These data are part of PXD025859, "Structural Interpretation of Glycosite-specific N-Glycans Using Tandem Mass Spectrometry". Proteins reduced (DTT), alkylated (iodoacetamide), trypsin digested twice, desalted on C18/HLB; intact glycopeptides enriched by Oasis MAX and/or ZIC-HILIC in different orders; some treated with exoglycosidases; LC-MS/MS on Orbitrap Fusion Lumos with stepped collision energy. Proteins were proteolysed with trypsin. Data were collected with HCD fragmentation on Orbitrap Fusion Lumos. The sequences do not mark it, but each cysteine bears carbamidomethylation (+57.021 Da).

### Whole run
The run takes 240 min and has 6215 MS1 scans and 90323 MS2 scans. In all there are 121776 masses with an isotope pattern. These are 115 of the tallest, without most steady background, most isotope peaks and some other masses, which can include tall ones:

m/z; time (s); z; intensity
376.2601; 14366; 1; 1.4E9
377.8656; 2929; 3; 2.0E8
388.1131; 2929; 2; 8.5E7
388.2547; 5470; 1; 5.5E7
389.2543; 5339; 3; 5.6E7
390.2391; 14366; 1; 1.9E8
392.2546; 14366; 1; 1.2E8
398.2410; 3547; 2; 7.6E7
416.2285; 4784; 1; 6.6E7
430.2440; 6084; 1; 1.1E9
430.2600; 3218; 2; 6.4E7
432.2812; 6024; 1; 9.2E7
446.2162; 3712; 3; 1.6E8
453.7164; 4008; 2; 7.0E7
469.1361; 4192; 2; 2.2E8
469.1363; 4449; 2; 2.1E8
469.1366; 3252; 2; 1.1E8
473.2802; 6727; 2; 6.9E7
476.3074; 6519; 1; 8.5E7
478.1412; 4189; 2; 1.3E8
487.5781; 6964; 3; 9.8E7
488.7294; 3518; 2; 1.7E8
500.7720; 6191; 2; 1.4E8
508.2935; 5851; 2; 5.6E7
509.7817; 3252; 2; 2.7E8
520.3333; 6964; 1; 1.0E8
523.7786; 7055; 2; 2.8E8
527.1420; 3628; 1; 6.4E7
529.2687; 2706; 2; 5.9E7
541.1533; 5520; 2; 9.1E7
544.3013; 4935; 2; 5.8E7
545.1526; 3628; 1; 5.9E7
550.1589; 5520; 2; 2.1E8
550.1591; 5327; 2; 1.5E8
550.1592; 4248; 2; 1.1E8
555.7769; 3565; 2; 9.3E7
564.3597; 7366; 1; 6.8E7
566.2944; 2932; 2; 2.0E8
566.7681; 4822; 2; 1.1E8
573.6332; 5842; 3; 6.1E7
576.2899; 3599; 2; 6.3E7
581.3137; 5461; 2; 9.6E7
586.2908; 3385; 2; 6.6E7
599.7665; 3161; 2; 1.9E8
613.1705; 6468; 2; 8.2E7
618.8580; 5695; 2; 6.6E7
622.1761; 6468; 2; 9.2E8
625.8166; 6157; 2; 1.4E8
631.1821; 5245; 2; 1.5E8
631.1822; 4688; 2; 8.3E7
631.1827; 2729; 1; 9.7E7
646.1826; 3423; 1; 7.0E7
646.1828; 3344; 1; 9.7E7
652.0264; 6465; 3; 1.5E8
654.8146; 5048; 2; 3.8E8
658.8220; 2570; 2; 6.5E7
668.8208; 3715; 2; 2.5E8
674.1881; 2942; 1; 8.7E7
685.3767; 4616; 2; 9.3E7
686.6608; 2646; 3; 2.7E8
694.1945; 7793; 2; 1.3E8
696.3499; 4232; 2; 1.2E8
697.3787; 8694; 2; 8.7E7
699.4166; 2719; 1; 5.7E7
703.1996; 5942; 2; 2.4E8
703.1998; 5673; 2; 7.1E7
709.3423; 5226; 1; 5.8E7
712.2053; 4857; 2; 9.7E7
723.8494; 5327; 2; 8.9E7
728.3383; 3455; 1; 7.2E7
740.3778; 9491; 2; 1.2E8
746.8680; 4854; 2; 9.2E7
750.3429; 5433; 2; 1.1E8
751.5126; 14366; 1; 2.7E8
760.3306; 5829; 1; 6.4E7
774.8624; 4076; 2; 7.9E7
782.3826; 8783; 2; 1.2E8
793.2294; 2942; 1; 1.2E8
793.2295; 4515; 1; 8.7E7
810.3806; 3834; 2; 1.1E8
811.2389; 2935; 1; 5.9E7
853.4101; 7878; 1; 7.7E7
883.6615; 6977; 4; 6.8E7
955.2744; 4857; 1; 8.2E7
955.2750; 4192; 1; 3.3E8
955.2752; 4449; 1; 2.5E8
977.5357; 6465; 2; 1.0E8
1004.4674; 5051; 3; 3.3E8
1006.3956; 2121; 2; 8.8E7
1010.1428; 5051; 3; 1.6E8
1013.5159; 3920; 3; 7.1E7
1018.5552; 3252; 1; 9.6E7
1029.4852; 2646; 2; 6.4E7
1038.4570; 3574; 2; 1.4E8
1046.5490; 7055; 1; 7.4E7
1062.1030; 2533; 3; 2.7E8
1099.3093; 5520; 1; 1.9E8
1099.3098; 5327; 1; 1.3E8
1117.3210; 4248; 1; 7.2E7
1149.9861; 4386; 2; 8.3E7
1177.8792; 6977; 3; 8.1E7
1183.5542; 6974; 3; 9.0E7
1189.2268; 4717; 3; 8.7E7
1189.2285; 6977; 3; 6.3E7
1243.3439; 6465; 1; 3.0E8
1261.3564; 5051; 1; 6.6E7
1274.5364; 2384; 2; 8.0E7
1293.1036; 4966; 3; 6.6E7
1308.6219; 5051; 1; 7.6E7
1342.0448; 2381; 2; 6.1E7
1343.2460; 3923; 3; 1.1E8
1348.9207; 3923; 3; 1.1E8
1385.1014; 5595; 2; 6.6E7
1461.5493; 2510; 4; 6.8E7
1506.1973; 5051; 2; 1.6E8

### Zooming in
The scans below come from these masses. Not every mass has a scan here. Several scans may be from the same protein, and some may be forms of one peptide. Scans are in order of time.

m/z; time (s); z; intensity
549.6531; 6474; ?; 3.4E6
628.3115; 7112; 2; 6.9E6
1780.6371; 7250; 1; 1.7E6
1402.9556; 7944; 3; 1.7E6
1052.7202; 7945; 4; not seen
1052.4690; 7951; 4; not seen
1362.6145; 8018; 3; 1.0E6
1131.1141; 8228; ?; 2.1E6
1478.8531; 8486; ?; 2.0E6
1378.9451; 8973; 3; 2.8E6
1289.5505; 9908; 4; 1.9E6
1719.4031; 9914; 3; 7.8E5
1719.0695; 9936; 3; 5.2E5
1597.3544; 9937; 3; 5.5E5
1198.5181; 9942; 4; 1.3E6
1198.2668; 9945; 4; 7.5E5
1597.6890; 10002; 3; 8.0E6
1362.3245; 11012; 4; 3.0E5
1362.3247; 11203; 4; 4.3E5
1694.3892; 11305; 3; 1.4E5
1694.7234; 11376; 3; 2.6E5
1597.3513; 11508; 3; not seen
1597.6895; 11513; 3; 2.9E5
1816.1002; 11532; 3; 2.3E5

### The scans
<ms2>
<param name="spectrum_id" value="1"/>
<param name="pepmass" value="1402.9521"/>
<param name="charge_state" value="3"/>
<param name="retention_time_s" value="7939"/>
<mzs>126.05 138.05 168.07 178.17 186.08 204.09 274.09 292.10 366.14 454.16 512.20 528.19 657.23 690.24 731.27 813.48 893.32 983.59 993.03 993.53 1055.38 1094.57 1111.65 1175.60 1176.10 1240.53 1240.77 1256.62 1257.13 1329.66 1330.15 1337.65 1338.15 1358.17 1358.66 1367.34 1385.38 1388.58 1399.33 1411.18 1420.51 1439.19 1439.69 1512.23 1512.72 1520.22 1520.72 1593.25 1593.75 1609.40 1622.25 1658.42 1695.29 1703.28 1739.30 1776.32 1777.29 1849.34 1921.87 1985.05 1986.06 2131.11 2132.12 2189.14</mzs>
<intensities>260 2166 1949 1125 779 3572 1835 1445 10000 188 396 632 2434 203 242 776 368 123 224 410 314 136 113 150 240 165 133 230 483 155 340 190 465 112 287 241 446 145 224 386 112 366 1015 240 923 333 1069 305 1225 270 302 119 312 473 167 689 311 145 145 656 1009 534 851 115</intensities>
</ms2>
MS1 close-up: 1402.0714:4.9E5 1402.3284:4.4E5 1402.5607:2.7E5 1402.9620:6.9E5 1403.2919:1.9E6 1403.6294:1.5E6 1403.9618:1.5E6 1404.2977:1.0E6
Fragment ions: none made
ID: no reliable match

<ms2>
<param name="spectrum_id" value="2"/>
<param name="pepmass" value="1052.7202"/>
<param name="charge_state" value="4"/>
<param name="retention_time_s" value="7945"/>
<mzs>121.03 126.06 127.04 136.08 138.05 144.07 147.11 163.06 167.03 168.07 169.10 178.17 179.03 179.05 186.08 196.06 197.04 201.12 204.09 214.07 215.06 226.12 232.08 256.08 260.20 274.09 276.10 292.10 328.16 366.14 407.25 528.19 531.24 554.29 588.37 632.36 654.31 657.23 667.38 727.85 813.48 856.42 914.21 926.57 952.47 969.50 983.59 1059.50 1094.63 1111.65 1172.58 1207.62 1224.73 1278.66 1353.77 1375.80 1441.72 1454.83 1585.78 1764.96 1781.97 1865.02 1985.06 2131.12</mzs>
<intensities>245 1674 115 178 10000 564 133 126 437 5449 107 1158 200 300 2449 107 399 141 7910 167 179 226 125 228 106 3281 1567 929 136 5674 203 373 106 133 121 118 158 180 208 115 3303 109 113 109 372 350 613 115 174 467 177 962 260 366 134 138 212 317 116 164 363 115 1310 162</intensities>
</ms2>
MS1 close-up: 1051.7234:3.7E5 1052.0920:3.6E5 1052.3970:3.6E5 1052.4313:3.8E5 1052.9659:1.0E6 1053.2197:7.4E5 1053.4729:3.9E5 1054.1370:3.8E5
Fragment ions:
  147.11 y1 +K
  260.20 y2 +I
  588.37 y6
  813.48 y9 +PGA
  407.25 y9²⁺
  926.57 y10 +I
  983.59 y11 +G
  1111.65 y12 +Q
  1224.73 y13 +I
  1353.77 y14 +E
  1454.83 y15 +T
  328.16 b3 +NNV
  856.42 b8
  969.50 b9 +I
  1094.63 y12-NH3
  654.31 b6-NH3
  952.47 b9-NH3
  138.05 HexNAc fragment oxonium
  144.07 HexNAc fragment oxonium
  168.07 HexNAc-2H2O oxonium
  186.08 HexNAc-H2O oxonium
  204.09 HexNAc oxonium
  274.09 NeuAc-H2O oxonium
  292.10 NeuAc oxonium
  366.14 HexHexNAc oxonium
  528.19 Hex2HexNAc oxonium
  657.23 HexHexNAcNeuAc oxonium
  1781.97 Y0
  1985.06 Y1
  2131.12 Y1+Fuc
  201.12 int(VT)
  226.12 int(PGA)
ID: NN(HexNAc5Hex6Fuc1NeuAc1)VTEIQGIPGAASGLIK picked at isotope +1
P(correct): 0.90
Protein: Solute carrier family 12 member 5 (Slc12a5, Q91V14)

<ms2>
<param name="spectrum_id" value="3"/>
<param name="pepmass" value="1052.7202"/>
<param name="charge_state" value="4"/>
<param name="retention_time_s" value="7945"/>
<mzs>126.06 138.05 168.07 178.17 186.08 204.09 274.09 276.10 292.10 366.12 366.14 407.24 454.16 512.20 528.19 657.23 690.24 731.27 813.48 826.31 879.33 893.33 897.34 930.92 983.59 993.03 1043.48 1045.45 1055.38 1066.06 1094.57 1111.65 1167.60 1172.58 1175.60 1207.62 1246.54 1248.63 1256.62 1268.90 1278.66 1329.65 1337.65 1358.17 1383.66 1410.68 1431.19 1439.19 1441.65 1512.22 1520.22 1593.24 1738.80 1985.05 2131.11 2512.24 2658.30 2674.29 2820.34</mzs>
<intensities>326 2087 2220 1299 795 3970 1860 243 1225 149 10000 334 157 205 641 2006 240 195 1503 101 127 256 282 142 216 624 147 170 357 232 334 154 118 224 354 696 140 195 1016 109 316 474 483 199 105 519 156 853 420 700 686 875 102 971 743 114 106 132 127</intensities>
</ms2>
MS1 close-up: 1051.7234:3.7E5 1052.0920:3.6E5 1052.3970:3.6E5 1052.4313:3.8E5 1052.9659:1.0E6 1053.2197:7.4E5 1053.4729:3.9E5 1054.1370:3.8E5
Fragment ions: none made
ID: no peptide assigned

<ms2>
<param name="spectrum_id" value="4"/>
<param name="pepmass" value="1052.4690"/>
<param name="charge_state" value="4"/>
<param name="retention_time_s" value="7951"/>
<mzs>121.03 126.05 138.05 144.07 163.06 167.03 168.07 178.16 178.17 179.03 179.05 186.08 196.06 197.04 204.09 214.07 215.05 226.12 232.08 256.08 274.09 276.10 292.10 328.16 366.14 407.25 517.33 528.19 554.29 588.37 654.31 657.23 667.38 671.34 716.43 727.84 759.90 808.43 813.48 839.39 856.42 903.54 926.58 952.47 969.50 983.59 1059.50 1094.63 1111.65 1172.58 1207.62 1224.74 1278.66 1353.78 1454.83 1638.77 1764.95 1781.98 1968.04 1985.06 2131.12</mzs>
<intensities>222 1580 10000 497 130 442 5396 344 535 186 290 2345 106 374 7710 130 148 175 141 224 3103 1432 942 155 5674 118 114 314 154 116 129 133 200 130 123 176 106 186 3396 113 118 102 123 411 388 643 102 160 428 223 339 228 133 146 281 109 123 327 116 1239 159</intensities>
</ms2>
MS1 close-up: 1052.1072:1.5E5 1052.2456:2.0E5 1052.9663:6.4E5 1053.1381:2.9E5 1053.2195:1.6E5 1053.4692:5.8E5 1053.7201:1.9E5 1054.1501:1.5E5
Fragment ions:
  517.33 y5
  588.37 y6 +A
  716.43 y8 +GA
  813.48 y9 +P
  407.25 y9²⁺
  926.58 y10 +I
  983.59 y11 +G
  1111.65 y12 +Q
  1224.74 y13 +I
  1353.78 y14 +E
  1454.83 y15 +T
  328.16 b3 +NNV
  671.34 b6 +TEI
  856.42 b8 +QG
  969.50 b9 +I
  1094.63 y12-NH3
  654.31 b6-NH3
  839.39 b8-NH3
  952.47 b9-NH3
  138.05 HexNAc fragment oxonium
  144.07 HexNAc fragment oxonium
  168.07 HexNAc-2H2O oxonium
  186.08 HexNAc-H2O oxonium
  204.09 HexNAc oxonium
  274.09 NeuAc-H2O oxonium
  292.10 NeuAc oxonium
  366.14 HexHexNAc oxonium
  528.19 Hex2HexNAc oxonium
  657.23 HexHexNAcNeuAc oxonium
  1781.98 Y0
  1985.06 Y1
  2131.12 Y1+Fuc
  226.12 int(PGA)
ID: NN(HexNAc5Hex6Fuc1NeuAc1)VTEIQGIPGAASGLIK
P(correct): 0.90
Protein: Solute carrier family 12 member 5 (Slc12a5, Q91V14)

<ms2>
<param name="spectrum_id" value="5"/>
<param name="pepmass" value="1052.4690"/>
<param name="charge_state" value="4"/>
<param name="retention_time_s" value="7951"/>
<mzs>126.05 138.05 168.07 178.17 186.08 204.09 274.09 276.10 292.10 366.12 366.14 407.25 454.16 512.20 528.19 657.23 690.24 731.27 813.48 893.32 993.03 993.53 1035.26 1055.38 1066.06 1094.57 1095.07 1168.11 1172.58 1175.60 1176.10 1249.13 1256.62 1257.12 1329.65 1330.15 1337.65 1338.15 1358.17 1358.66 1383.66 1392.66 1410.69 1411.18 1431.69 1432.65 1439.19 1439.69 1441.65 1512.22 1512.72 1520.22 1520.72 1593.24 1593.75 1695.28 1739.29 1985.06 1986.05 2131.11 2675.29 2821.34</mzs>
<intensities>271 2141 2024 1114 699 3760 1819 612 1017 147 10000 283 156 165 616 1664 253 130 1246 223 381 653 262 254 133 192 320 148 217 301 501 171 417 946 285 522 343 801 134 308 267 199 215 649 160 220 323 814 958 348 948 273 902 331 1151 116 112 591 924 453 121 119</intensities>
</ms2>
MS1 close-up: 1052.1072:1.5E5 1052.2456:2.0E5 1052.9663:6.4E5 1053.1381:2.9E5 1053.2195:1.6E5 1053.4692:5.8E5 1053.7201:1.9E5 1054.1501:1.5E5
Fragment ions: none made
ID: not identified

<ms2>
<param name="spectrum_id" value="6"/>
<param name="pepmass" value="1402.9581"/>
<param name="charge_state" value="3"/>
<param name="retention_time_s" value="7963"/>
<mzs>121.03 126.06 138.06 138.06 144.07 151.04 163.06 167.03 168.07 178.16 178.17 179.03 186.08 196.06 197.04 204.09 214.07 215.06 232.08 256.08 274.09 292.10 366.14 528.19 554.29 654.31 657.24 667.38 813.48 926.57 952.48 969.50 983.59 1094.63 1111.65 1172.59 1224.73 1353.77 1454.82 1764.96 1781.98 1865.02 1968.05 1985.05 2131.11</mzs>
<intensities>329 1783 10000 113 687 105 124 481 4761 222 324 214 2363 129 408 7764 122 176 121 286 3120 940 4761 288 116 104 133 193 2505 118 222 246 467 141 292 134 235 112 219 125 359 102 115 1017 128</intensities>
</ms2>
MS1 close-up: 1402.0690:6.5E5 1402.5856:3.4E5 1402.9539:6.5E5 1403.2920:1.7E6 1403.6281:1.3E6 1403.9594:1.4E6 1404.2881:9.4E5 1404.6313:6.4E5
Fragment ions:
  813.48 y9
  926.57 y10 +I
  983.59 y11 +G
  1111.65 y12 +Q
  1224.73 y13 +I
  1353.77 y14 +E
  1454.82 y15 +T
  969.50 b9
  1094.63 y12-NH3
  654.31 b6-NH3
  952.48 b9-NH3
  138.06 HexNAc fragment oxonium
  144.07 HexNAc fragment oxonium
  168.07 HexNAc-2H2O oxonium
  186.08 HexNAc-H2O oxonium
  204.09 HexNAc oxonium
  274.09 NeuAc-H2O oxonium
  292.10 NeuAc oxonium
  366.14 HexHexNAc oxonium
  528.19 Hex2HexNAc oxonium
  657.24 HexHexNAcNeuAc oxonium
  1781.98 Y0
  1985.05 Y1
  2131.11 Y1+Fuc
ID: NN(HexNAc5Hex6Fuc1NeuAc1)VTEIQGIPGAASGLIK
P(correct): 0.90
Protein: Solute carrier family 12 member 5 (Slc12a5, Q91V14)

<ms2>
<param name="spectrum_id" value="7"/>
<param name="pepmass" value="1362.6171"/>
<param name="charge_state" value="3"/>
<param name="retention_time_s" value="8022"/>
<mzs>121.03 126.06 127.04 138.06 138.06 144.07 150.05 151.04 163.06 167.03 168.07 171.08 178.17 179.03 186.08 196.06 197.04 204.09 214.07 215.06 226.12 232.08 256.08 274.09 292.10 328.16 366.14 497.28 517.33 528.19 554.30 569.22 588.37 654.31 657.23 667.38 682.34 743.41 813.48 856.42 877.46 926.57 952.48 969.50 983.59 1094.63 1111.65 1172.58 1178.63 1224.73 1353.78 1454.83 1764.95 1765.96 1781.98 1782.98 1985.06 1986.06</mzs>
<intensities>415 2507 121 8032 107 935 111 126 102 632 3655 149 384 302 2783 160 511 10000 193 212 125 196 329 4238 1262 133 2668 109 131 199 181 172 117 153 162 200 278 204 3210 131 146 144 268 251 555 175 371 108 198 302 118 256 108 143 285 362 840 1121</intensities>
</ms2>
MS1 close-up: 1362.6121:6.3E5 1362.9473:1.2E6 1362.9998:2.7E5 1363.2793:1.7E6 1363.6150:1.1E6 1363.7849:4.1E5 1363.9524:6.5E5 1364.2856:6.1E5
Fragment ions:
  517.33 y5
  588.37 y6 +A
  813.48 y9 +PGA
  926.57 y10 +I
  983.59 y11 +G
  1111.65 y12 +Q
  1224.73 y13 +I
  1353.78 y14 +E
  1454.83 y15 +T
  328.16 b3 +NNV
  856.42 b8
  969.50 b9 +I
  1094.63 y12-NH3
  654.31 b6-NH3
  952.48 b9-NH3
  138.06 HexNAc fragment oxonium
  144.07 HexNAc fragment oxonium
  168.07 HexNAc-2H2O oxonium
  186.08 HexNAc-H2O oxonium
  204.09 HexNAc oxonium
  274.09 NeuAc-H2O oxonium
  292.10 NeuAc oxonium
  366.14 HexHexNAc oxonium
  528.19 Hex2HexNAc oxonium
  657.23 HexHexNAcNeuAc oxonium
  1781.98 Y0
  1985.06 Y1
  226.12 int(PGA)
  1782.98 Y0+i
  1986.06 Y1+i
ID: NNVTEIQGIPGAASGLIK, glycosylated (about 2304 Da of glycan, composition uncertain)
P(correct): 0.90
Protein: Solute carrier family 12 member 5 (Slc12a5, Q91V14)

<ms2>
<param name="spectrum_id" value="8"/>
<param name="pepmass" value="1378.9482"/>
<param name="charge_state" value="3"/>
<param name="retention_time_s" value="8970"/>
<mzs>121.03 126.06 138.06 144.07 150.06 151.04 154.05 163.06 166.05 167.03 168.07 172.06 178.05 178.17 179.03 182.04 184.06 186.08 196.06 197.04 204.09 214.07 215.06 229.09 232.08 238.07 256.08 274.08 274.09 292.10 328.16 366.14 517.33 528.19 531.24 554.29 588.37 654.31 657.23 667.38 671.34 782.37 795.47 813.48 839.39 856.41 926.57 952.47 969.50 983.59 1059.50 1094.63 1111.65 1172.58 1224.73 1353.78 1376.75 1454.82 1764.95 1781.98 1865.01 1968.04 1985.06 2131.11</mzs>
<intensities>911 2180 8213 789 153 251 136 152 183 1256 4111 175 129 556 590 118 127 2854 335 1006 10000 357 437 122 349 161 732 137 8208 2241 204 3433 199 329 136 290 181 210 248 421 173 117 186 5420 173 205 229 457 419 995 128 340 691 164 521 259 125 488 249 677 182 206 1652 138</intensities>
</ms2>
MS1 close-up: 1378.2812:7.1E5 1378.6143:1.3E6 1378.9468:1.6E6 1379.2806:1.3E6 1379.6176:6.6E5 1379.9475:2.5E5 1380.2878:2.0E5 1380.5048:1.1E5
Fragment ions:
  517.33 y5
  588.37 y6 +A
  813.48 y9 +PGA
  926.57 y10 +I
  983.59 y11 +G
  1111.65 y12 +Q
  1224.73 y13 +I
  1353.78 y14 +E
  1454.82 y15 +T
  229.09 b2 +NN
  328.16 b3 +V
  671.34 b6 +TEI
  856.41 b8 +QG
  969.50 b9 +I
  795.47 y9-H2O
  1094.63 y12-NH3
  654.31 b6-NH3
  782.37 b7-NH3
  839.39 b8-NH3
  952.47 b9-NH3
  138.06 HexNAc fragment oxonium
  144.07 HexNAc fragment oxonium
  168.07 HexNAc-2H2O oxonium
  186.08 HexNAc-H2O oxonium
  204.09 HexNAc oxonium
  274.09 NeuAc-H2O oxonium
  292.10 NeuAc oxonium
  366.14 HexHexNAc oxonium
  528.19 Hex2HexNAc oxonium
  657.23 HexHexNAcNeuAc oxonium
  1781.98 Y0
  1985.06 Y1
  2131.11 Y1+Fuc
ID: NN(HexNAc4Hex5Fuc1NeuAc2)VTEIQGIPGAASGLIK picked at isotope +2
P(correct): 0.90
Protein: Solute carrier family 12 member 5 (Slc12a5, Q91V14)

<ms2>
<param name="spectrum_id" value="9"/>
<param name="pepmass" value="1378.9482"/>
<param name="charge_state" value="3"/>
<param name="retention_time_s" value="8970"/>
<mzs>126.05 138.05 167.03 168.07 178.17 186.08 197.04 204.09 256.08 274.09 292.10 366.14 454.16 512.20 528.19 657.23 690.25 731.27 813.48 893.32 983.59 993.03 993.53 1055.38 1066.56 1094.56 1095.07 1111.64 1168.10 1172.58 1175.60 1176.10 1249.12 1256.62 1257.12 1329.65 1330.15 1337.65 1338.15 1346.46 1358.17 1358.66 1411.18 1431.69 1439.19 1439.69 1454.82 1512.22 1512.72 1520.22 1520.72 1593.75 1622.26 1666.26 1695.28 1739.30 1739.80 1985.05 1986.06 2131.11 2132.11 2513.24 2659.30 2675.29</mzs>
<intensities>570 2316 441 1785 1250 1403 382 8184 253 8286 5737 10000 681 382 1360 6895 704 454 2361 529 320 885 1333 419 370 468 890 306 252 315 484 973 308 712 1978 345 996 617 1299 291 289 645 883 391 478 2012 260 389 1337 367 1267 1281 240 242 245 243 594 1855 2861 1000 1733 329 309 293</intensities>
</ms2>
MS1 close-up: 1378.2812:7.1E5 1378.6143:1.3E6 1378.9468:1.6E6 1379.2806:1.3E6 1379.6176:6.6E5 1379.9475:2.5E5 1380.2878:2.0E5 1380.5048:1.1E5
Fragment ions:
  813.48 y9
  983.59 y11 +GI
  1111.64 y12 +Q
  1454.82 y15 +TEI
  1066.56 b10
  138.05 HexNAc fragment oxonium
  168.07 HexNAc-2H2O oxonium
  186.08 HexNAc-H2O oxonium
  204.09 HexNAc oxonium
  274.09 NeuAc-H2O oxonium
  292.10 NeuAc oxonium
  366.14 HexHexNAc oxonium
  512.20 HexHexNAcFuc oxonium
  528.19 Hex2HexNAc oxonium
  657.23 HexHexNAcNeuAc oxonium
  993.03 Y1²⁺
  1094.56 Y2²⁺
  1175.60 Y3²⁺
  1256.62 Y4²⁺
  1337.65 Y5²⁺
  1985.05 Y1
  2131.11 Y1+Fuc
  993.53 Y1²⁺+i
  1095.07 Y2²⁺+i
  1176.10 Y3²⁺+i
  1257.12 Y4²⁺+i
  1338.15 Y5²⁺+i
  1986.06 Y1+i
  2132.11 Y1+Fuc+i
ID: NN(HexNAc4Hex5Fuc1NeuAc2)VTEIQGIPGAASGLIK picked at isotope +2
P(correct): 0.90
Protein: Solute carrier family 12 member 5 (Slc12a5, Q91V14)

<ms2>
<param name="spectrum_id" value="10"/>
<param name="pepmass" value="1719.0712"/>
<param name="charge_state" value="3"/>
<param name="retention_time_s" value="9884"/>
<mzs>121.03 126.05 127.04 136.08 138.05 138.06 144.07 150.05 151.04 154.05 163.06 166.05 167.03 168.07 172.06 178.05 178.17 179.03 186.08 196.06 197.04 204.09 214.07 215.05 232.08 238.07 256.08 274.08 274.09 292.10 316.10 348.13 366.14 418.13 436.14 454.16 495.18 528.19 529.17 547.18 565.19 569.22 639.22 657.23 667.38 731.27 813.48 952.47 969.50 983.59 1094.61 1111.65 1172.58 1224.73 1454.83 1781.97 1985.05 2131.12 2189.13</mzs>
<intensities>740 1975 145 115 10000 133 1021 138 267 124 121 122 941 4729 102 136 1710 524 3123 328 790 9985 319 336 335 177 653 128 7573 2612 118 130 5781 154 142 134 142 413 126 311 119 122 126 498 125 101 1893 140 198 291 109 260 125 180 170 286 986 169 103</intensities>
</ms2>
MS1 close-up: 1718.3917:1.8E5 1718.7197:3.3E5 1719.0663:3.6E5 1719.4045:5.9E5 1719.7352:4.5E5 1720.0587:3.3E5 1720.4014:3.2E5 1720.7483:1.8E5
Fragment ions:
  813.48 y9
  983.59 y11 +GI
  1111.65 y12 +Q
  1224.73 y13 +I
  1454.83 y15 +TE
  969.50 b9
  1094.61 y12-NH3
  952.47 b9-NH3
  138.05 HexNAc fragment oxonium
  144.07 HexNAc fragment oxonium
  168.07 HexNAc-2H2O oxonium
  186.08 HexNAc-H2O oxonium
  204.09 HexNAc oxonium
  274.09 NeuAc-H2O oxonium
  292.10 NeuAc oxonium
  366.14 HexHexNAc oxonium
  528.19 Hex2HexNAc oxonium
  657.23 HexHexNAcNeuAc oxonium
  1781.97 Y0
  1985.05 Y1
  2131.12 Y1+Fuc
ID: NN(HexNAc6Hex7Fuc1NeuAc3)VTEIQGIPGAASGLIK picked at isotope +1
P(correct): 0.90
Protein: Solute carrier family 12 member 5 (Slc12a5, Q91V14)

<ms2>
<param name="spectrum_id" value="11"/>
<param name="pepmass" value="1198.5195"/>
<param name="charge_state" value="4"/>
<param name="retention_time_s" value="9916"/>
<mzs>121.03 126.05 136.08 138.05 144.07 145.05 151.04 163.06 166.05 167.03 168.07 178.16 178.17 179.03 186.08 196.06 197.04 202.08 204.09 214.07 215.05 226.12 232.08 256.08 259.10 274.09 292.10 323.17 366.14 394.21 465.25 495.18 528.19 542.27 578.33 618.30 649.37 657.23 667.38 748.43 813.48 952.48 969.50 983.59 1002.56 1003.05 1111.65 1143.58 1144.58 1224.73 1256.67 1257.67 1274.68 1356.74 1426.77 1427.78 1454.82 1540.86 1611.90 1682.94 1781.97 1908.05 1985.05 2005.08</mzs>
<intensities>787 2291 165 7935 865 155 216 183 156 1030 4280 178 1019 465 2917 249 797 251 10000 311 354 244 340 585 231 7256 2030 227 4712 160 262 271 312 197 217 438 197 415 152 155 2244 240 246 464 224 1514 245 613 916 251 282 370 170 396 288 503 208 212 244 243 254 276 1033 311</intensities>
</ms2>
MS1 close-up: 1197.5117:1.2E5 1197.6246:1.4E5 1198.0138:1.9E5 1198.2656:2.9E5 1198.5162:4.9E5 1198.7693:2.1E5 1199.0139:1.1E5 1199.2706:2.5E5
Fragment ions:
  813.48 y9
  983.59 y11 +GI
  1111.65 y12 +Q
  1224.73 y13 +I
  1454.82 y15 +TE
  969.50 b9
  952.48 b9-NH3
  138.05 HexNAc fragment oxonium
  144.07 HexNAc fragment oxonium
  168.07 HexNAc-2H2O oxonium
  186.08 HexNAc-H2O oxonium
  204.09 HexNAc oxonium
  274.09 NeuAc-H2O oxonium
  292.10 NeuAc oxonium
  366.14 HexHexNAc oxonium
  528.19 Hex2HexNAc oxonium
  657.23 HexHexNAcNeuAc oxonium
  1781.97 Y0
  1985.05 Y1
  226.12 int(PGA)
ID: NN(HexNAc5Hex6Fuc1NeuAc3)VTEIQGIPGAASGLIK picked at isotope +2
P(correct): 0.90
Protein: Solute carrier family 12 member 5 (Slc12a5, Q91V14)

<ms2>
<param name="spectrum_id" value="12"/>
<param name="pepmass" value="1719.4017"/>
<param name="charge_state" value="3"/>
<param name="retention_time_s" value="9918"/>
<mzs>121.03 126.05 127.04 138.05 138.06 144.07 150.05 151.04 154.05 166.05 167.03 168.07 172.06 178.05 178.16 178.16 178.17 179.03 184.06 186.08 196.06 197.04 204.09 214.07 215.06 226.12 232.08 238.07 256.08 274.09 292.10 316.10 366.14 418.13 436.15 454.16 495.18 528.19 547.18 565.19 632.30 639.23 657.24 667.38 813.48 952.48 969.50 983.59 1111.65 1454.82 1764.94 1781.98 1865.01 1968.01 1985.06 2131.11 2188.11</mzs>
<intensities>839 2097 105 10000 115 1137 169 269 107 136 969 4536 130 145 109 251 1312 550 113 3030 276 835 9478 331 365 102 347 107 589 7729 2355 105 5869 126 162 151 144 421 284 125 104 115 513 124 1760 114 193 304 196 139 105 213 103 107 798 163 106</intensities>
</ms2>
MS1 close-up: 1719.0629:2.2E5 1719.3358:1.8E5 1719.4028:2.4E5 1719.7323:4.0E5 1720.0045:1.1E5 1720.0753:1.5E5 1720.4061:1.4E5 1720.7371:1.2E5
Fragment ions:
  813.48 y9
  983.59 y11 +GI
  1111.65 y12 +Q
  1454.82 y15 +TEI
  969.50 b9
  952.48 b9-NH3
  138.05 HexNAc fragment oxonium
  144.07 HexNAc fragment oxonium
  168.07 HexNAc-2H2O oxonium
  186.08 HexNAc-H2O oxonium
  204.09 HexNAc oxonium
  274.09 NeuAc-H2O oxonium
  292.10 NeuAc oxonium
  366.14 HexHexNAc oxonium
  528.19 Hex2HexNAc oxonium
  657.24 HexHexNAcNeuAc oxonium
  1781.98 Y0
  1985.06 Y1
  2131.11 Y1+Fuc
  2188.11 Y2
  226.12 int(PGA)
ID: NN(HexNAc6Hex7Fuc1NeuAc3)VTEIQGIPGAASGLIK picked at isotope +2
P(correct): 0.90
Protein: Solute carrier family 12 member 5 (Slc12a5, Q91V14)

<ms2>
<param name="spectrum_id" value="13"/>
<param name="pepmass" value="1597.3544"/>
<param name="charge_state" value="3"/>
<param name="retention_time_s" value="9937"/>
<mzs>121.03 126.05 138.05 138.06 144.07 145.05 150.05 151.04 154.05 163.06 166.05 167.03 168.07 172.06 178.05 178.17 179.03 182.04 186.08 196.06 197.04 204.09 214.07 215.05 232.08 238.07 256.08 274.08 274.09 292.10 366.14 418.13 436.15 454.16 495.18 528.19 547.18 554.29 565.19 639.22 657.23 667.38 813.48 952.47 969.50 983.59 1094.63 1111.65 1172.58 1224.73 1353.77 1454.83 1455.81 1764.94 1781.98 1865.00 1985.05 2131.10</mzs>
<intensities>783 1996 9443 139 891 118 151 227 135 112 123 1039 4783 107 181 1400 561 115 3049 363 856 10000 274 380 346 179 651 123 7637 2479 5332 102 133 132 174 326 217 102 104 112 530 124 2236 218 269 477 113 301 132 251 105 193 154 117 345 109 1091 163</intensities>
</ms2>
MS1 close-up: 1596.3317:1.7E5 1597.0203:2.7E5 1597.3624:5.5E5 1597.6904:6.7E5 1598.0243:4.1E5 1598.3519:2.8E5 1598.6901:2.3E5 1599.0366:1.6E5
Fragment ions:
  813.48 y9
  983.59 y11 +GI
  1111.65 y12 +Q
  1224.73 y13 +I
  1353.77 y14 +E
  1454.83 y15 +T
  969.50 b9
  952.47 b9-NH3
  138.05 HexNAc fragment oxonium
  144.07 HexNAc fragment oxonium
  168.07 HexNAc-2H2O oxonium
  186.08 HexNAc-H2O oxonium
  204.09 HexNAc oxonium
  274.09 NeuAc-H2O oxonium
  292.10 NeuAc oxonium
  366.14 HexHexNAc oxonium
  528.19 Hex2HexNAc oxonium
  657.23 HexHexNAcNeuAc oxonium
  1781.98 Y0
  1985.05 Y1
  2131.10 Y1+Fuc
ID: NN(HexNAc5Hex6Fuc1NeuAc3)VTEIQGIPGAASGLIK picked at isotope +1
P(correct): 0.90
Protein: Solute carrier family 12 member 5 (Slc12a5, Q91V14)

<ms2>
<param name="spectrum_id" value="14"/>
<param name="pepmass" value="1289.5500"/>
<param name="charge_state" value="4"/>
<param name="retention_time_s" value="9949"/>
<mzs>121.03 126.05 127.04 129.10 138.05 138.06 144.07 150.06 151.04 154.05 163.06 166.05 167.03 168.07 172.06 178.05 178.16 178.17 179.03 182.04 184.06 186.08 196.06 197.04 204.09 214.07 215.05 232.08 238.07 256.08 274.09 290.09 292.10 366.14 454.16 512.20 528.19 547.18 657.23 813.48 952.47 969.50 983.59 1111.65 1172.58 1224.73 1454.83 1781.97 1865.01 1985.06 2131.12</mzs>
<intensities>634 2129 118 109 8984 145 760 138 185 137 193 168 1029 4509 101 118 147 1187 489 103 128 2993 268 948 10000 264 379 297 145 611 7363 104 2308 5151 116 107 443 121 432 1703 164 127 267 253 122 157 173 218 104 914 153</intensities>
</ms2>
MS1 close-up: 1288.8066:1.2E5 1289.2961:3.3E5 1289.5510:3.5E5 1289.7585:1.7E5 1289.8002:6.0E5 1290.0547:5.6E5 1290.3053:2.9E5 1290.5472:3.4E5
Fragment ions:
  813.48 y9
  983.59 y11 +GI
  1111.65 y12 +Q
  1224.73 y13 +I
  1454.83 y15 +TE
  969.50 b9
  129.10 y1-H2O
  952.47 b9-NH3
  138.05 HexNAc fragment oxonium
  144.07 HexNAc fragment oxonium
  168.07 HexNAc-2H2O oxonium
  186.08 HexNAc-H2O oxonium
  204.09 HexNAc oxonium
  274.09 NeuAc-H2O oxonium
  292.10 NeuAc oxonium
  366.14 HexHexNAc oxonium
  512.20 HexHexNAcFuc oxonium
  528.19 Hex2HexNAc oxonium
  657.23 HexHexNAcNeuAc oxonium
  1781.97 Y0
  1985.06 Y1
  2131.12 Y1+Fuc
ID: NN(HexNAc6Hex7Fuc1NeuAc3)VTEIQGIPGAASGLIK picked at isotope +1
P(correct): 0.90
Protein: Solute carrier family 12 member 5 (Slc12a5, Q91V14)

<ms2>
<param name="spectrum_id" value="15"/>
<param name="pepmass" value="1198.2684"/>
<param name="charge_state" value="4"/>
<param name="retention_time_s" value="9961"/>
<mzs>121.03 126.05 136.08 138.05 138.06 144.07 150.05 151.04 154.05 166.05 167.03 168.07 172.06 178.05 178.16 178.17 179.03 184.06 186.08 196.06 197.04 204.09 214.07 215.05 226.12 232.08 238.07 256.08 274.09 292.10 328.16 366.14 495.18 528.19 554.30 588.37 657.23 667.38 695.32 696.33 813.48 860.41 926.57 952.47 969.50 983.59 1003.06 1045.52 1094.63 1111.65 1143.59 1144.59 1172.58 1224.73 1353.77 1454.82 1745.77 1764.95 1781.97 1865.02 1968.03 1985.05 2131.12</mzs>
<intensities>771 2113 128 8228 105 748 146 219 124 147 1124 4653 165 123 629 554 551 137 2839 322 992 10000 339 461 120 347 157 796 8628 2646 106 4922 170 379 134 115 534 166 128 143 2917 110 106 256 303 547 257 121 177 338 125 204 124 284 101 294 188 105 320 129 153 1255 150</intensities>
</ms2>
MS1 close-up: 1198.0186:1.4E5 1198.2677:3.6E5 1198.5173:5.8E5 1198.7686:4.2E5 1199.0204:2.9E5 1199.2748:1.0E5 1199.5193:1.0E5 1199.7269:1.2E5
Fragment ions:
  588.37 y6
  813.48 y9 +PGA
  926.57 y10 +I
  983.59 y11 +G
  1111.65 y12 +Q
  1224.73 y13 +I
  1353.77 y14 +E
  1454.82 y15 +T
  328.16 b3 +NNV
  969.50 b9
  1094.63 y12-NH3
  952.47 b9-NH3
  138.05 HexNAc fragment oxonium
  144.07 HexNAc fragment oxonium
  168.07 HexNAc-2H2O oxonium
  186.08 HexNAc-H2O oxonium
  204.09 HexNAc oxonium
  274.09 NeuAc-H2O oxonium
  292.10 NeuAc oxonium
  366.14 HexHexNAc oxonium
  528.19 Hex2HexNAc oxonium
  657.23 HexHexNAcNeuAc oxonium
  1781.97 Y0
  1985.05 Y1
  2131.12 Y1+Fuc
  226.12 int(PGA)
ID: NN(HexNAc5Hex6Fuc1NeuAc3)VTEIQGIPGAASGLIK picked at isotope +1
P(correct): 0.90
Protein: Solute carrier family 12 member 5 (Slc12a5, Q91V14)

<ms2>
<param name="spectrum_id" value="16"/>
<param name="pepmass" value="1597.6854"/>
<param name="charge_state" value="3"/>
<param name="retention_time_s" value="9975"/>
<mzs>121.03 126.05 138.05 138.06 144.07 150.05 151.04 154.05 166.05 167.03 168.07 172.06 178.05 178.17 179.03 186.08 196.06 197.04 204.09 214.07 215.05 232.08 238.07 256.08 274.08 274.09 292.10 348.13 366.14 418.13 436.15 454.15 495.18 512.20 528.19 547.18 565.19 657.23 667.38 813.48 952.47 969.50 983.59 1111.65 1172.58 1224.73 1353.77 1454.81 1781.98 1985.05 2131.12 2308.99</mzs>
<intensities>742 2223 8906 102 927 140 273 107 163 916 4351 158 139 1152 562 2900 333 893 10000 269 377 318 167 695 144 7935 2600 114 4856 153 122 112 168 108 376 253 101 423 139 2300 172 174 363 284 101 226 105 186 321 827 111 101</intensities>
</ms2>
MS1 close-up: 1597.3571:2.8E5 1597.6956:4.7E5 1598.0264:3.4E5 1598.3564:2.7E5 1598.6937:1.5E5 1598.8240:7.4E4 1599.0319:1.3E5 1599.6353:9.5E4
Fragment ions:
  813.48 y9
  983.59 y11 +GI
  1111.65 y12 +Q
  1224.73 y13 +I
  1353.77 y14 +E
  1454.81 y15 +T
  969.50 b9
  952.47 b9-NH3
  138.05 HexNAc fragment oxonium
  144.07 HexNAc fragment oxonium
  168.07 HexNAc-2H2O oxonium
  186.08 HexNAc-H2O oxonium
  204.09 HexNAc oxonium
  274.09 NeuAc-H2O oxonium
  292.10 NeuAc oxonium
  366.14 HexHexNAc oxonium
  512.20 HexHexNAcFuc oxonium
  528.19 Hex2HexNAc oxonium
  657.23 HexHexNAcNeuAc oxonium
  1781.98 Y0
  1985.05 Y1
  2131.12 Y1+Fuc
ID: NN(HexNAc5Hex6Fuc1NeuAc3)VTEIQGIPGAASGLIK picked at isotope +2
P(correct): 0.90
Protein: Solute carrier family 12 member 5 (Slc12a5, Q91V14)

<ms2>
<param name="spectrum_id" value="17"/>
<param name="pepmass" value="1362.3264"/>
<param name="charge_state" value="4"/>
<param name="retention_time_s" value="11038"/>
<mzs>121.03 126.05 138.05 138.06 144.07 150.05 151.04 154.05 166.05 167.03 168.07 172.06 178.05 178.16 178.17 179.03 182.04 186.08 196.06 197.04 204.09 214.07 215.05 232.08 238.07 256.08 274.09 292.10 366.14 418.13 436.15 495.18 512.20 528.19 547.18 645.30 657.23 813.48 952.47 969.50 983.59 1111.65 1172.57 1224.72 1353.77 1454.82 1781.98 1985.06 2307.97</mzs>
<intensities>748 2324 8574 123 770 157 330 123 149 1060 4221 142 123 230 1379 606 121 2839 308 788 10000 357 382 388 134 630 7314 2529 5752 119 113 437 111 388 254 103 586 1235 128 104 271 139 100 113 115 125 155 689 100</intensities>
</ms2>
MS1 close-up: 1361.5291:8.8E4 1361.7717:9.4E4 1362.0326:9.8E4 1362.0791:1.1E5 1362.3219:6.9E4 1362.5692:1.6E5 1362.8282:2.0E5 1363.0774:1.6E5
Fragment ions:
  813.48 y9
  983.59 y11 +GI
  1111.65 y12 +Q
  1224.72 y13 +I
  1353.77 y14 +E
  1454.82 y15 +T
  969.50 b9
  952.47 b9-NH3
  138.05 HexNAc fragment oxonium
  144.07 HexNAc fragment oxonium
  168.07 HexNAc-2H2O oxonium
  186.08 HexNAc-H2O oxonium
  204.09 HexNAc oxonium
  274.09 NeuAc-H2O oxonium
  292.10 NeuAc oxonium
  366.14 HexHexNAc oxonium
  512.20 HexHexNAcFuc oxonium
  528.19 Hex2HexNAc oxonium
  657.23 HexHexNAcNeuAc oxonium
  1781.98 Y0
  1985.06 Y1
ID: NN(HexNAc6Hex7Fuc1NeuAc4)VTEIQGIPGAASGLIK picked at isotope +1
P(correct): 0.90
Protein: Solute carrier family 12 member 5 (Slc12a5, Q91V14)

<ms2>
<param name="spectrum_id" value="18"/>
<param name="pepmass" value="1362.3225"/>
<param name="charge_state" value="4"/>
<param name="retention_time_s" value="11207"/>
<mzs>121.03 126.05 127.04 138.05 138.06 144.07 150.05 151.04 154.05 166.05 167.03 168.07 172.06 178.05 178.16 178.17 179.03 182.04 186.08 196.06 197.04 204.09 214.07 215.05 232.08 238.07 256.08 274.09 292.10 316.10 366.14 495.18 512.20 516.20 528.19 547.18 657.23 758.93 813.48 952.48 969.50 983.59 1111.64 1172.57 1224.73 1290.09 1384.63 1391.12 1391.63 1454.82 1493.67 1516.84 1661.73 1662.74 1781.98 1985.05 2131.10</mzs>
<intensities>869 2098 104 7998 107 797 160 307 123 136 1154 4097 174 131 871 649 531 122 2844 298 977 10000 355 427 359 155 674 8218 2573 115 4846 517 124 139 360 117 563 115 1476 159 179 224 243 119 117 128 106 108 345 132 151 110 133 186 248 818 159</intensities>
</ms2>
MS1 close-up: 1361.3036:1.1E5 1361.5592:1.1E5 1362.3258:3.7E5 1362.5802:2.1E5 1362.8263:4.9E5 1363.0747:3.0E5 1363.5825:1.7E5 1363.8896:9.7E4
Fragment ions:
  813.48 y9
  983.59 y11 +GI
  1111.64 y12 +Q
  1224.73 y13 +I
  1454.82 y15 +TE
  969.50 b9
  952.48 b9-NH3
  138.05 HexNAc fragment oxonium
  144.07 HexNAc fragment oxonium
  168.07 HexNAc-2H2O oxonium
  186.08 HexNAc-H2O oxonium
  204.09 HexNAc oxonium
  274.09 NeuAc-H2O oxonium
  292.10 NeuAc oxonium
  366.14 HexHexNAc oxonium
  512.20 HexHexNAcFuc oxonium
  528.19 Hex2HexNAc oxonium
  657.23 HexHexNAcNeuAc oxonium
  1781.98 Y0
  1985.05 Y1
  2131.10 Y1+Fuc
ID: NN(HexNAc6Hex7Fuc1NeuAc4)VTEIQGIPGAASGLIK picked at isotope +1
P(correct): 0.90
Protein: Solute carrier family 12 member 5 (Slc12a5, Q91V14)

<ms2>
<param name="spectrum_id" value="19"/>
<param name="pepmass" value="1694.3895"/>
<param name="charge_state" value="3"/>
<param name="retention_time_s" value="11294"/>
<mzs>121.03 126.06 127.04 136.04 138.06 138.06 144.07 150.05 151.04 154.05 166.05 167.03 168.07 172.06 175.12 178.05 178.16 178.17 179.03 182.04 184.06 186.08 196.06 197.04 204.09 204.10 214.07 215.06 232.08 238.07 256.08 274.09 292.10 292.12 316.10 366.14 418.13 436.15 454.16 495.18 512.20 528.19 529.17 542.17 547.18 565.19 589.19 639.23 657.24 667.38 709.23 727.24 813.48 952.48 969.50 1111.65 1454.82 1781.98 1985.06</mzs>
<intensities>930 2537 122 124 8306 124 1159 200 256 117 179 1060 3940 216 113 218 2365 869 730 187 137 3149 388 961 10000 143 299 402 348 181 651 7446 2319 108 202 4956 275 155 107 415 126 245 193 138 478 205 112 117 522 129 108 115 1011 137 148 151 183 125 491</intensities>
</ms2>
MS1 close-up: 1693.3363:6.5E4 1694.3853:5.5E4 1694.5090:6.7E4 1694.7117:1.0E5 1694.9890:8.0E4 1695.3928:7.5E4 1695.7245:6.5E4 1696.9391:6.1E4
Fragment ions: none made
ID: no reliable match

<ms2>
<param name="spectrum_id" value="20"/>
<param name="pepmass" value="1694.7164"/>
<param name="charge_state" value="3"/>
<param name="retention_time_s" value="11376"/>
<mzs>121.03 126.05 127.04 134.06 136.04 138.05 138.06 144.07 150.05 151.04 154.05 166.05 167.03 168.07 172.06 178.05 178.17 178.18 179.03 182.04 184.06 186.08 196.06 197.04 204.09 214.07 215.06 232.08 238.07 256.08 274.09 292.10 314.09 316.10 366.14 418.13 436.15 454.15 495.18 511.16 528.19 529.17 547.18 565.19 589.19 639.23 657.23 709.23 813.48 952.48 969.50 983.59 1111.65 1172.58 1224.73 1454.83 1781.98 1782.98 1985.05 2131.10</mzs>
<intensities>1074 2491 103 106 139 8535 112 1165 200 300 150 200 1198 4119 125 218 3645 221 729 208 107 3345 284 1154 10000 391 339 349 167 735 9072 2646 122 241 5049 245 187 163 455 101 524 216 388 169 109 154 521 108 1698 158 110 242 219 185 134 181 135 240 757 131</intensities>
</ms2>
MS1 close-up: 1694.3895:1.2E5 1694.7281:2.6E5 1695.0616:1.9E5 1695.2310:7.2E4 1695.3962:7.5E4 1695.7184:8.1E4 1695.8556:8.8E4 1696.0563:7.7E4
Fragment ions:
  813.48 y9
  983.59 y11 +GI
  1111.65 y12 +Q
  1224.73 y13 +I
  1454.83 y15 +TE
  969.50 b9
  952.48 b9-NH3
  138.05 HexNAc fragment oxonium
  144.07 HexNAc fragment oxonium
  168.07 HexNAc-2H2O oxonium
  186.08 HexNAc-H2O oxonium
  204.09 HexNAc oxonium
  274.09 NeuAc-H2O oxonium
  292.10 NeuAc oxonium
  366.14 HexHexNAc oxonium
  528.19 Hex2HexNAc oxonium
  657.23 HexHexNAcNeuAc oxonium
  1781.98 Y0
  1985.05 Y1
  2131.10 Y1+Fuc
  1782.98 Y0+i
ID: NN(HexNAc5Hex6Fuc1NeuAc4)VTEIQGIPGAASGLIK picked at isotope +2
P(correct): 0.90
Protein: Solute carrier family 12 member 5 (Slc12a5, Q91V14)

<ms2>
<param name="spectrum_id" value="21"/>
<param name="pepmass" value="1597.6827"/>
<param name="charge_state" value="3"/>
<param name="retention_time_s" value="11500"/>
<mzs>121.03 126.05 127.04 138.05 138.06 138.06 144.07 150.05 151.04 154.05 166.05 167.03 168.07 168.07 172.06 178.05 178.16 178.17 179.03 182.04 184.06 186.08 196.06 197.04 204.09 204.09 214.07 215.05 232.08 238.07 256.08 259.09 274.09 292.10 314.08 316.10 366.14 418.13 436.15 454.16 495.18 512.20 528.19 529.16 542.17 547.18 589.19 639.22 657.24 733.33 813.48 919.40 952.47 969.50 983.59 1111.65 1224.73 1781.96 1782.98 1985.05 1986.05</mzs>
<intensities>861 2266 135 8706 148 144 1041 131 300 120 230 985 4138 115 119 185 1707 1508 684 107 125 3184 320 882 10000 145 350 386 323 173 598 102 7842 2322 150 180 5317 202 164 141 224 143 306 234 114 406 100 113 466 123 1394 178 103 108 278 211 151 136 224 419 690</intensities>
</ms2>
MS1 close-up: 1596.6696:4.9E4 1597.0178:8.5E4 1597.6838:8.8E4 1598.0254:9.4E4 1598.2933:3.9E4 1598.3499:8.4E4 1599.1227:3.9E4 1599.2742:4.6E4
Fragment ions:
  813.48 y9
  983.59 y11 +GI
  1111.65 y12 +Q
  1224.73 y13 +I
  969.50 b9
  952.47 b9-NH3
  138.05 HexNAc fragment oxonium
  144.07 HexNAc fragment oxonium
  168.07 HexNAc-2H2O oxonium
  186.08 HexNAc-H2O oxonium
  204.09 HexNAc oxonium
  274.09 NeuAc-H2O oxonium
  292.10 NeuAc oxonium
  366.14 HexHexNAc oxonium
  512.20 HexHexNAcFuc oxonium
  528.19 Hex2HexNAc oxonium
  657.24 HexHexNAcNeuAc oxonium
  1781.96 Y0
  1985.05 Y1
  1782.98 Y0+i
  1986.05 Y1+i
ID: NN(HexNAc5Hex6Fuc1NeuAc3)VTEIQGIPGAASGLIK picked at isotope +2
P(correct): 0.90
Protein: Solute carrier family 12 member 5 (Slc12a5, Q91V14)

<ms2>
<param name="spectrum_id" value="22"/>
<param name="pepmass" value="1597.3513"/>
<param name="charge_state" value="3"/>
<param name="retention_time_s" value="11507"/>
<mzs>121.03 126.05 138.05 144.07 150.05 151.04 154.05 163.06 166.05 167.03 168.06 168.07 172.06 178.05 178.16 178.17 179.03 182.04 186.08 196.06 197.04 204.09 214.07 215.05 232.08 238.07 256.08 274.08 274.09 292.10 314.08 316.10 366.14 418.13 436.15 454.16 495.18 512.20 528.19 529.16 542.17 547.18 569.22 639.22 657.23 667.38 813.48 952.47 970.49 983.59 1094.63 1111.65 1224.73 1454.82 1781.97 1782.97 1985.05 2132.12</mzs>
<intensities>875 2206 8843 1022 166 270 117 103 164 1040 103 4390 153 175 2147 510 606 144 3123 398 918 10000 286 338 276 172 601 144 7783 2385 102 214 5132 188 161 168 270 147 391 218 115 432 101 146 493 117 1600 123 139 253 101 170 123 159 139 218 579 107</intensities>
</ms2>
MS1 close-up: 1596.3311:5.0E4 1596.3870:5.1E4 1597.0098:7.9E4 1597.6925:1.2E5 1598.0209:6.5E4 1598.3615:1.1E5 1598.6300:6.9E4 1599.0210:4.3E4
Fragment ions:
  813.48 y9
  983.59 y11 +GI
  1111.65 y12 +Q
  1224.73 y13 +I
  1454.82 y15 +TE
  952.47 b9-NH3
  138.05 HexNAc fragment oxonium
  144.07 HexNAc fragment oxonium
  168.07 HexNAc-2H2O oxonium
  186.08 HexNAc-H2O oxonium
  204.09 HexNAc oxonium
  274.09 NeuAc-H2O oxonium
  292.10 NeuAc oxonium
  366.14 HexHexNAc oxonium
  512.20 HexHexNAcFuc oxonium
  528.19 Hex2HexNAc oxonium
  657.23 HexHexNAcNeuAc oxonium
  1781.97 Y0
  1985.05 Y1
  1782.97 Y0+i
ID: NN(HexNAc5Hex6Fuc1NeuAc3)VTEIQGIPGAASGLIK picked at isotope +1
P(correct): 0.90
Protein: Solute carrier family 12 member 5 (Slc12a5, Q91V14)

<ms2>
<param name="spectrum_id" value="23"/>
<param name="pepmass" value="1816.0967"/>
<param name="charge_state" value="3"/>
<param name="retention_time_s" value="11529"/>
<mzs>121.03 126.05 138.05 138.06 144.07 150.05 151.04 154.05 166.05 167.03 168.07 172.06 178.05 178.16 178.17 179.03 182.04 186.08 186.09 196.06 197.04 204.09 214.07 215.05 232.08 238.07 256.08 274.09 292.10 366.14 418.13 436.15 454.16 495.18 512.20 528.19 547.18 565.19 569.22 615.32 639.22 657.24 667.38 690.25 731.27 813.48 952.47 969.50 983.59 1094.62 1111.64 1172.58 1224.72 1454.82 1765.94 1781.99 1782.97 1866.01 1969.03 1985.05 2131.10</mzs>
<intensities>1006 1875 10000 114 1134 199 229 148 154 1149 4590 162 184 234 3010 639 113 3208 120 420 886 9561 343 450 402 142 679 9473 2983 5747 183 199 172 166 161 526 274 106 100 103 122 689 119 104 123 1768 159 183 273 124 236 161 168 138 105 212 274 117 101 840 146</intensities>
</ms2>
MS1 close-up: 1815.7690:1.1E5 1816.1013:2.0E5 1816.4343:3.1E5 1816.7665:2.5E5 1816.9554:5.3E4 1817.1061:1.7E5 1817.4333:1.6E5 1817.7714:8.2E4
Fragment ions:
  813.48 y9
  983.59 y11 +GI
  1111.64 y12 +Q
  1224.72 y13 +I
  1454.82 y15 +TE
  969.50 b9
  1094.62 y12-NH3
  952.47 b9-NH3
  138.05 HexNAc fragment oxonium
  144.07 HexNAc fragment oxonium
  168.07 HexNAc-2H2O oxonium
  186.08 HexNAc-H2O oxonium
  204.09 HexNAc oxonium
  274.09 NeuAc-H2O oxonium
  292.10 NeuAc oxonium
  366.14 HexHexNAc oxonium
  512.20 HexHexNAcFuc oxonium
  528.19 Hex2HexNAc oxonium
  657.24 HexHexNAcNeuAc oxonium
  1985.05 Y1
  2131.10 Y1+Fuc
  186.09 int(QG)
ID: NN(HexNAc6Hex7Fuc1NeuAc4)VTEIQGIPGAASGLIK picked at isotope +1
P(correct): 0.90
Protein: Solute carrier family 12 member 5 (Slc12a5, Q91V14)

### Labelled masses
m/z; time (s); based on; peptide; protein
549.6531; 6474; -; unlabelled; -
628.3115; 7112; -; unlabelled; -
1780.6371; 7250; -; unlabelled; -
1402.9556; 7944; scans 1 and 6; NN(HexNAc5Hex6Fuc1NeuAc1)VTEIQGIPGAASGLIK; Slc12a5
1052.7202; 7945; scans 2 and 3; NN(HexNAc5Hex6Fuc1NeuAc1)VTEIQGIPGAASGLIK picked at isotope +1; Slc12a5
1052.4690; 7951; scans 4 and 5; NN(HexNAc5Hex6Fuc1NeuAc1)VTEIQGIPGAASGLIK; Slc12a5
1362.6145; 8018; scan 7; NNVTEIQGIPGAASGLIK, glycosylated (about 2304 Da of glycan, composition uncertain); Slc12a5
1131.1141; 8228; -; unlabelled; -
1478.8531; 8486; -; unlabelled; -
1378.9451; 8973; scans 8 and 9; NN(HexNAc4Hex5Fuc1NeuAc2)VTEIQGIPGAASGLIK picked at isotope +2; Slc12a5
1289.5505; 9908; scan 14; NN(HexNAc6Hex7Fuc1NeuAc3)VTEIQGIPGAASGLIK picked at isotope +1; Slc12a5
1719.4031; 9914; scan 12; NN(HexNAc6Hex7Fuc1NeuAc3)VTEIQGIPGAASGLIK picked at isotope +2; Slc12a5
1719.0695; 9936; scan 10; NN(HexNAc6Hex7Fuc1NeuAc3)VTEIQGIPGAASGLIK picked at isotope +1; Slc12a5
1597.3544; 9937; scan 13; NN(HexNAc5Hex6Fuc1NeuAc3)VTEIQGIPGAASGLIK picked at isotope +1; Slc12a5
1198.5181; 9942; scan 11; NN(HexNAc5Hex6Fuc1NeuAc3)VTEIQGIPGAASGLIK picked at isotope +2; Slc12a5
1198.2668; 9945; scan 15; NN(HexNAc5Hex6Fuc1NeuAc3)VTEIQGIPGAASGLIK picked at isotope +1; Slc12a5
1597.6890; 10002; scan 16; NN(HexNAc5Hex6Fuc1NeuAc3)VTEIQGIPGAASGLIK picked at isotope +2; Slc12a5
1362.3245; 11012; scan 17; NN(HexNAc6Hex7Fuc1NeuAc4)VTEIQGIPGAASGLIK picked at isotope +1; Slc12a5
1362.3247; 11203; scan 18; NN(HexNAc6Hex7Fuc1NeuAc4)VTEIQGIPGAASGLIK picked at isotope +1; Slc12a5
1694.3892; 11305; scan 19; unlabelled; -
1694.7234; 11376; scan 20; NN(HexNAc5Hex6Fuc1NeuAc4)VTEIQGIPGAASGLIK picked at isotope +2; Slc12a5
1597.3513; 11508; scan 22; NN(HexNAc5Hex6Fuc1NeuAc3)VTEIQGIPGAASGLIK picked at isotope +1; Slc12a5
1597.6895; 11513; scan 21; NN(HexNAc5Hex6Fuc1NeuAc3)VTEIQGIPGAASGLIK picked at isotope +2; Slc12a5
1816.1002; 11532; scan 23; NN(HexNAc6Hex7Fuc1NeuAc4)VTEIQGIPGAASGLIK picked at isotope +1; Slc12a5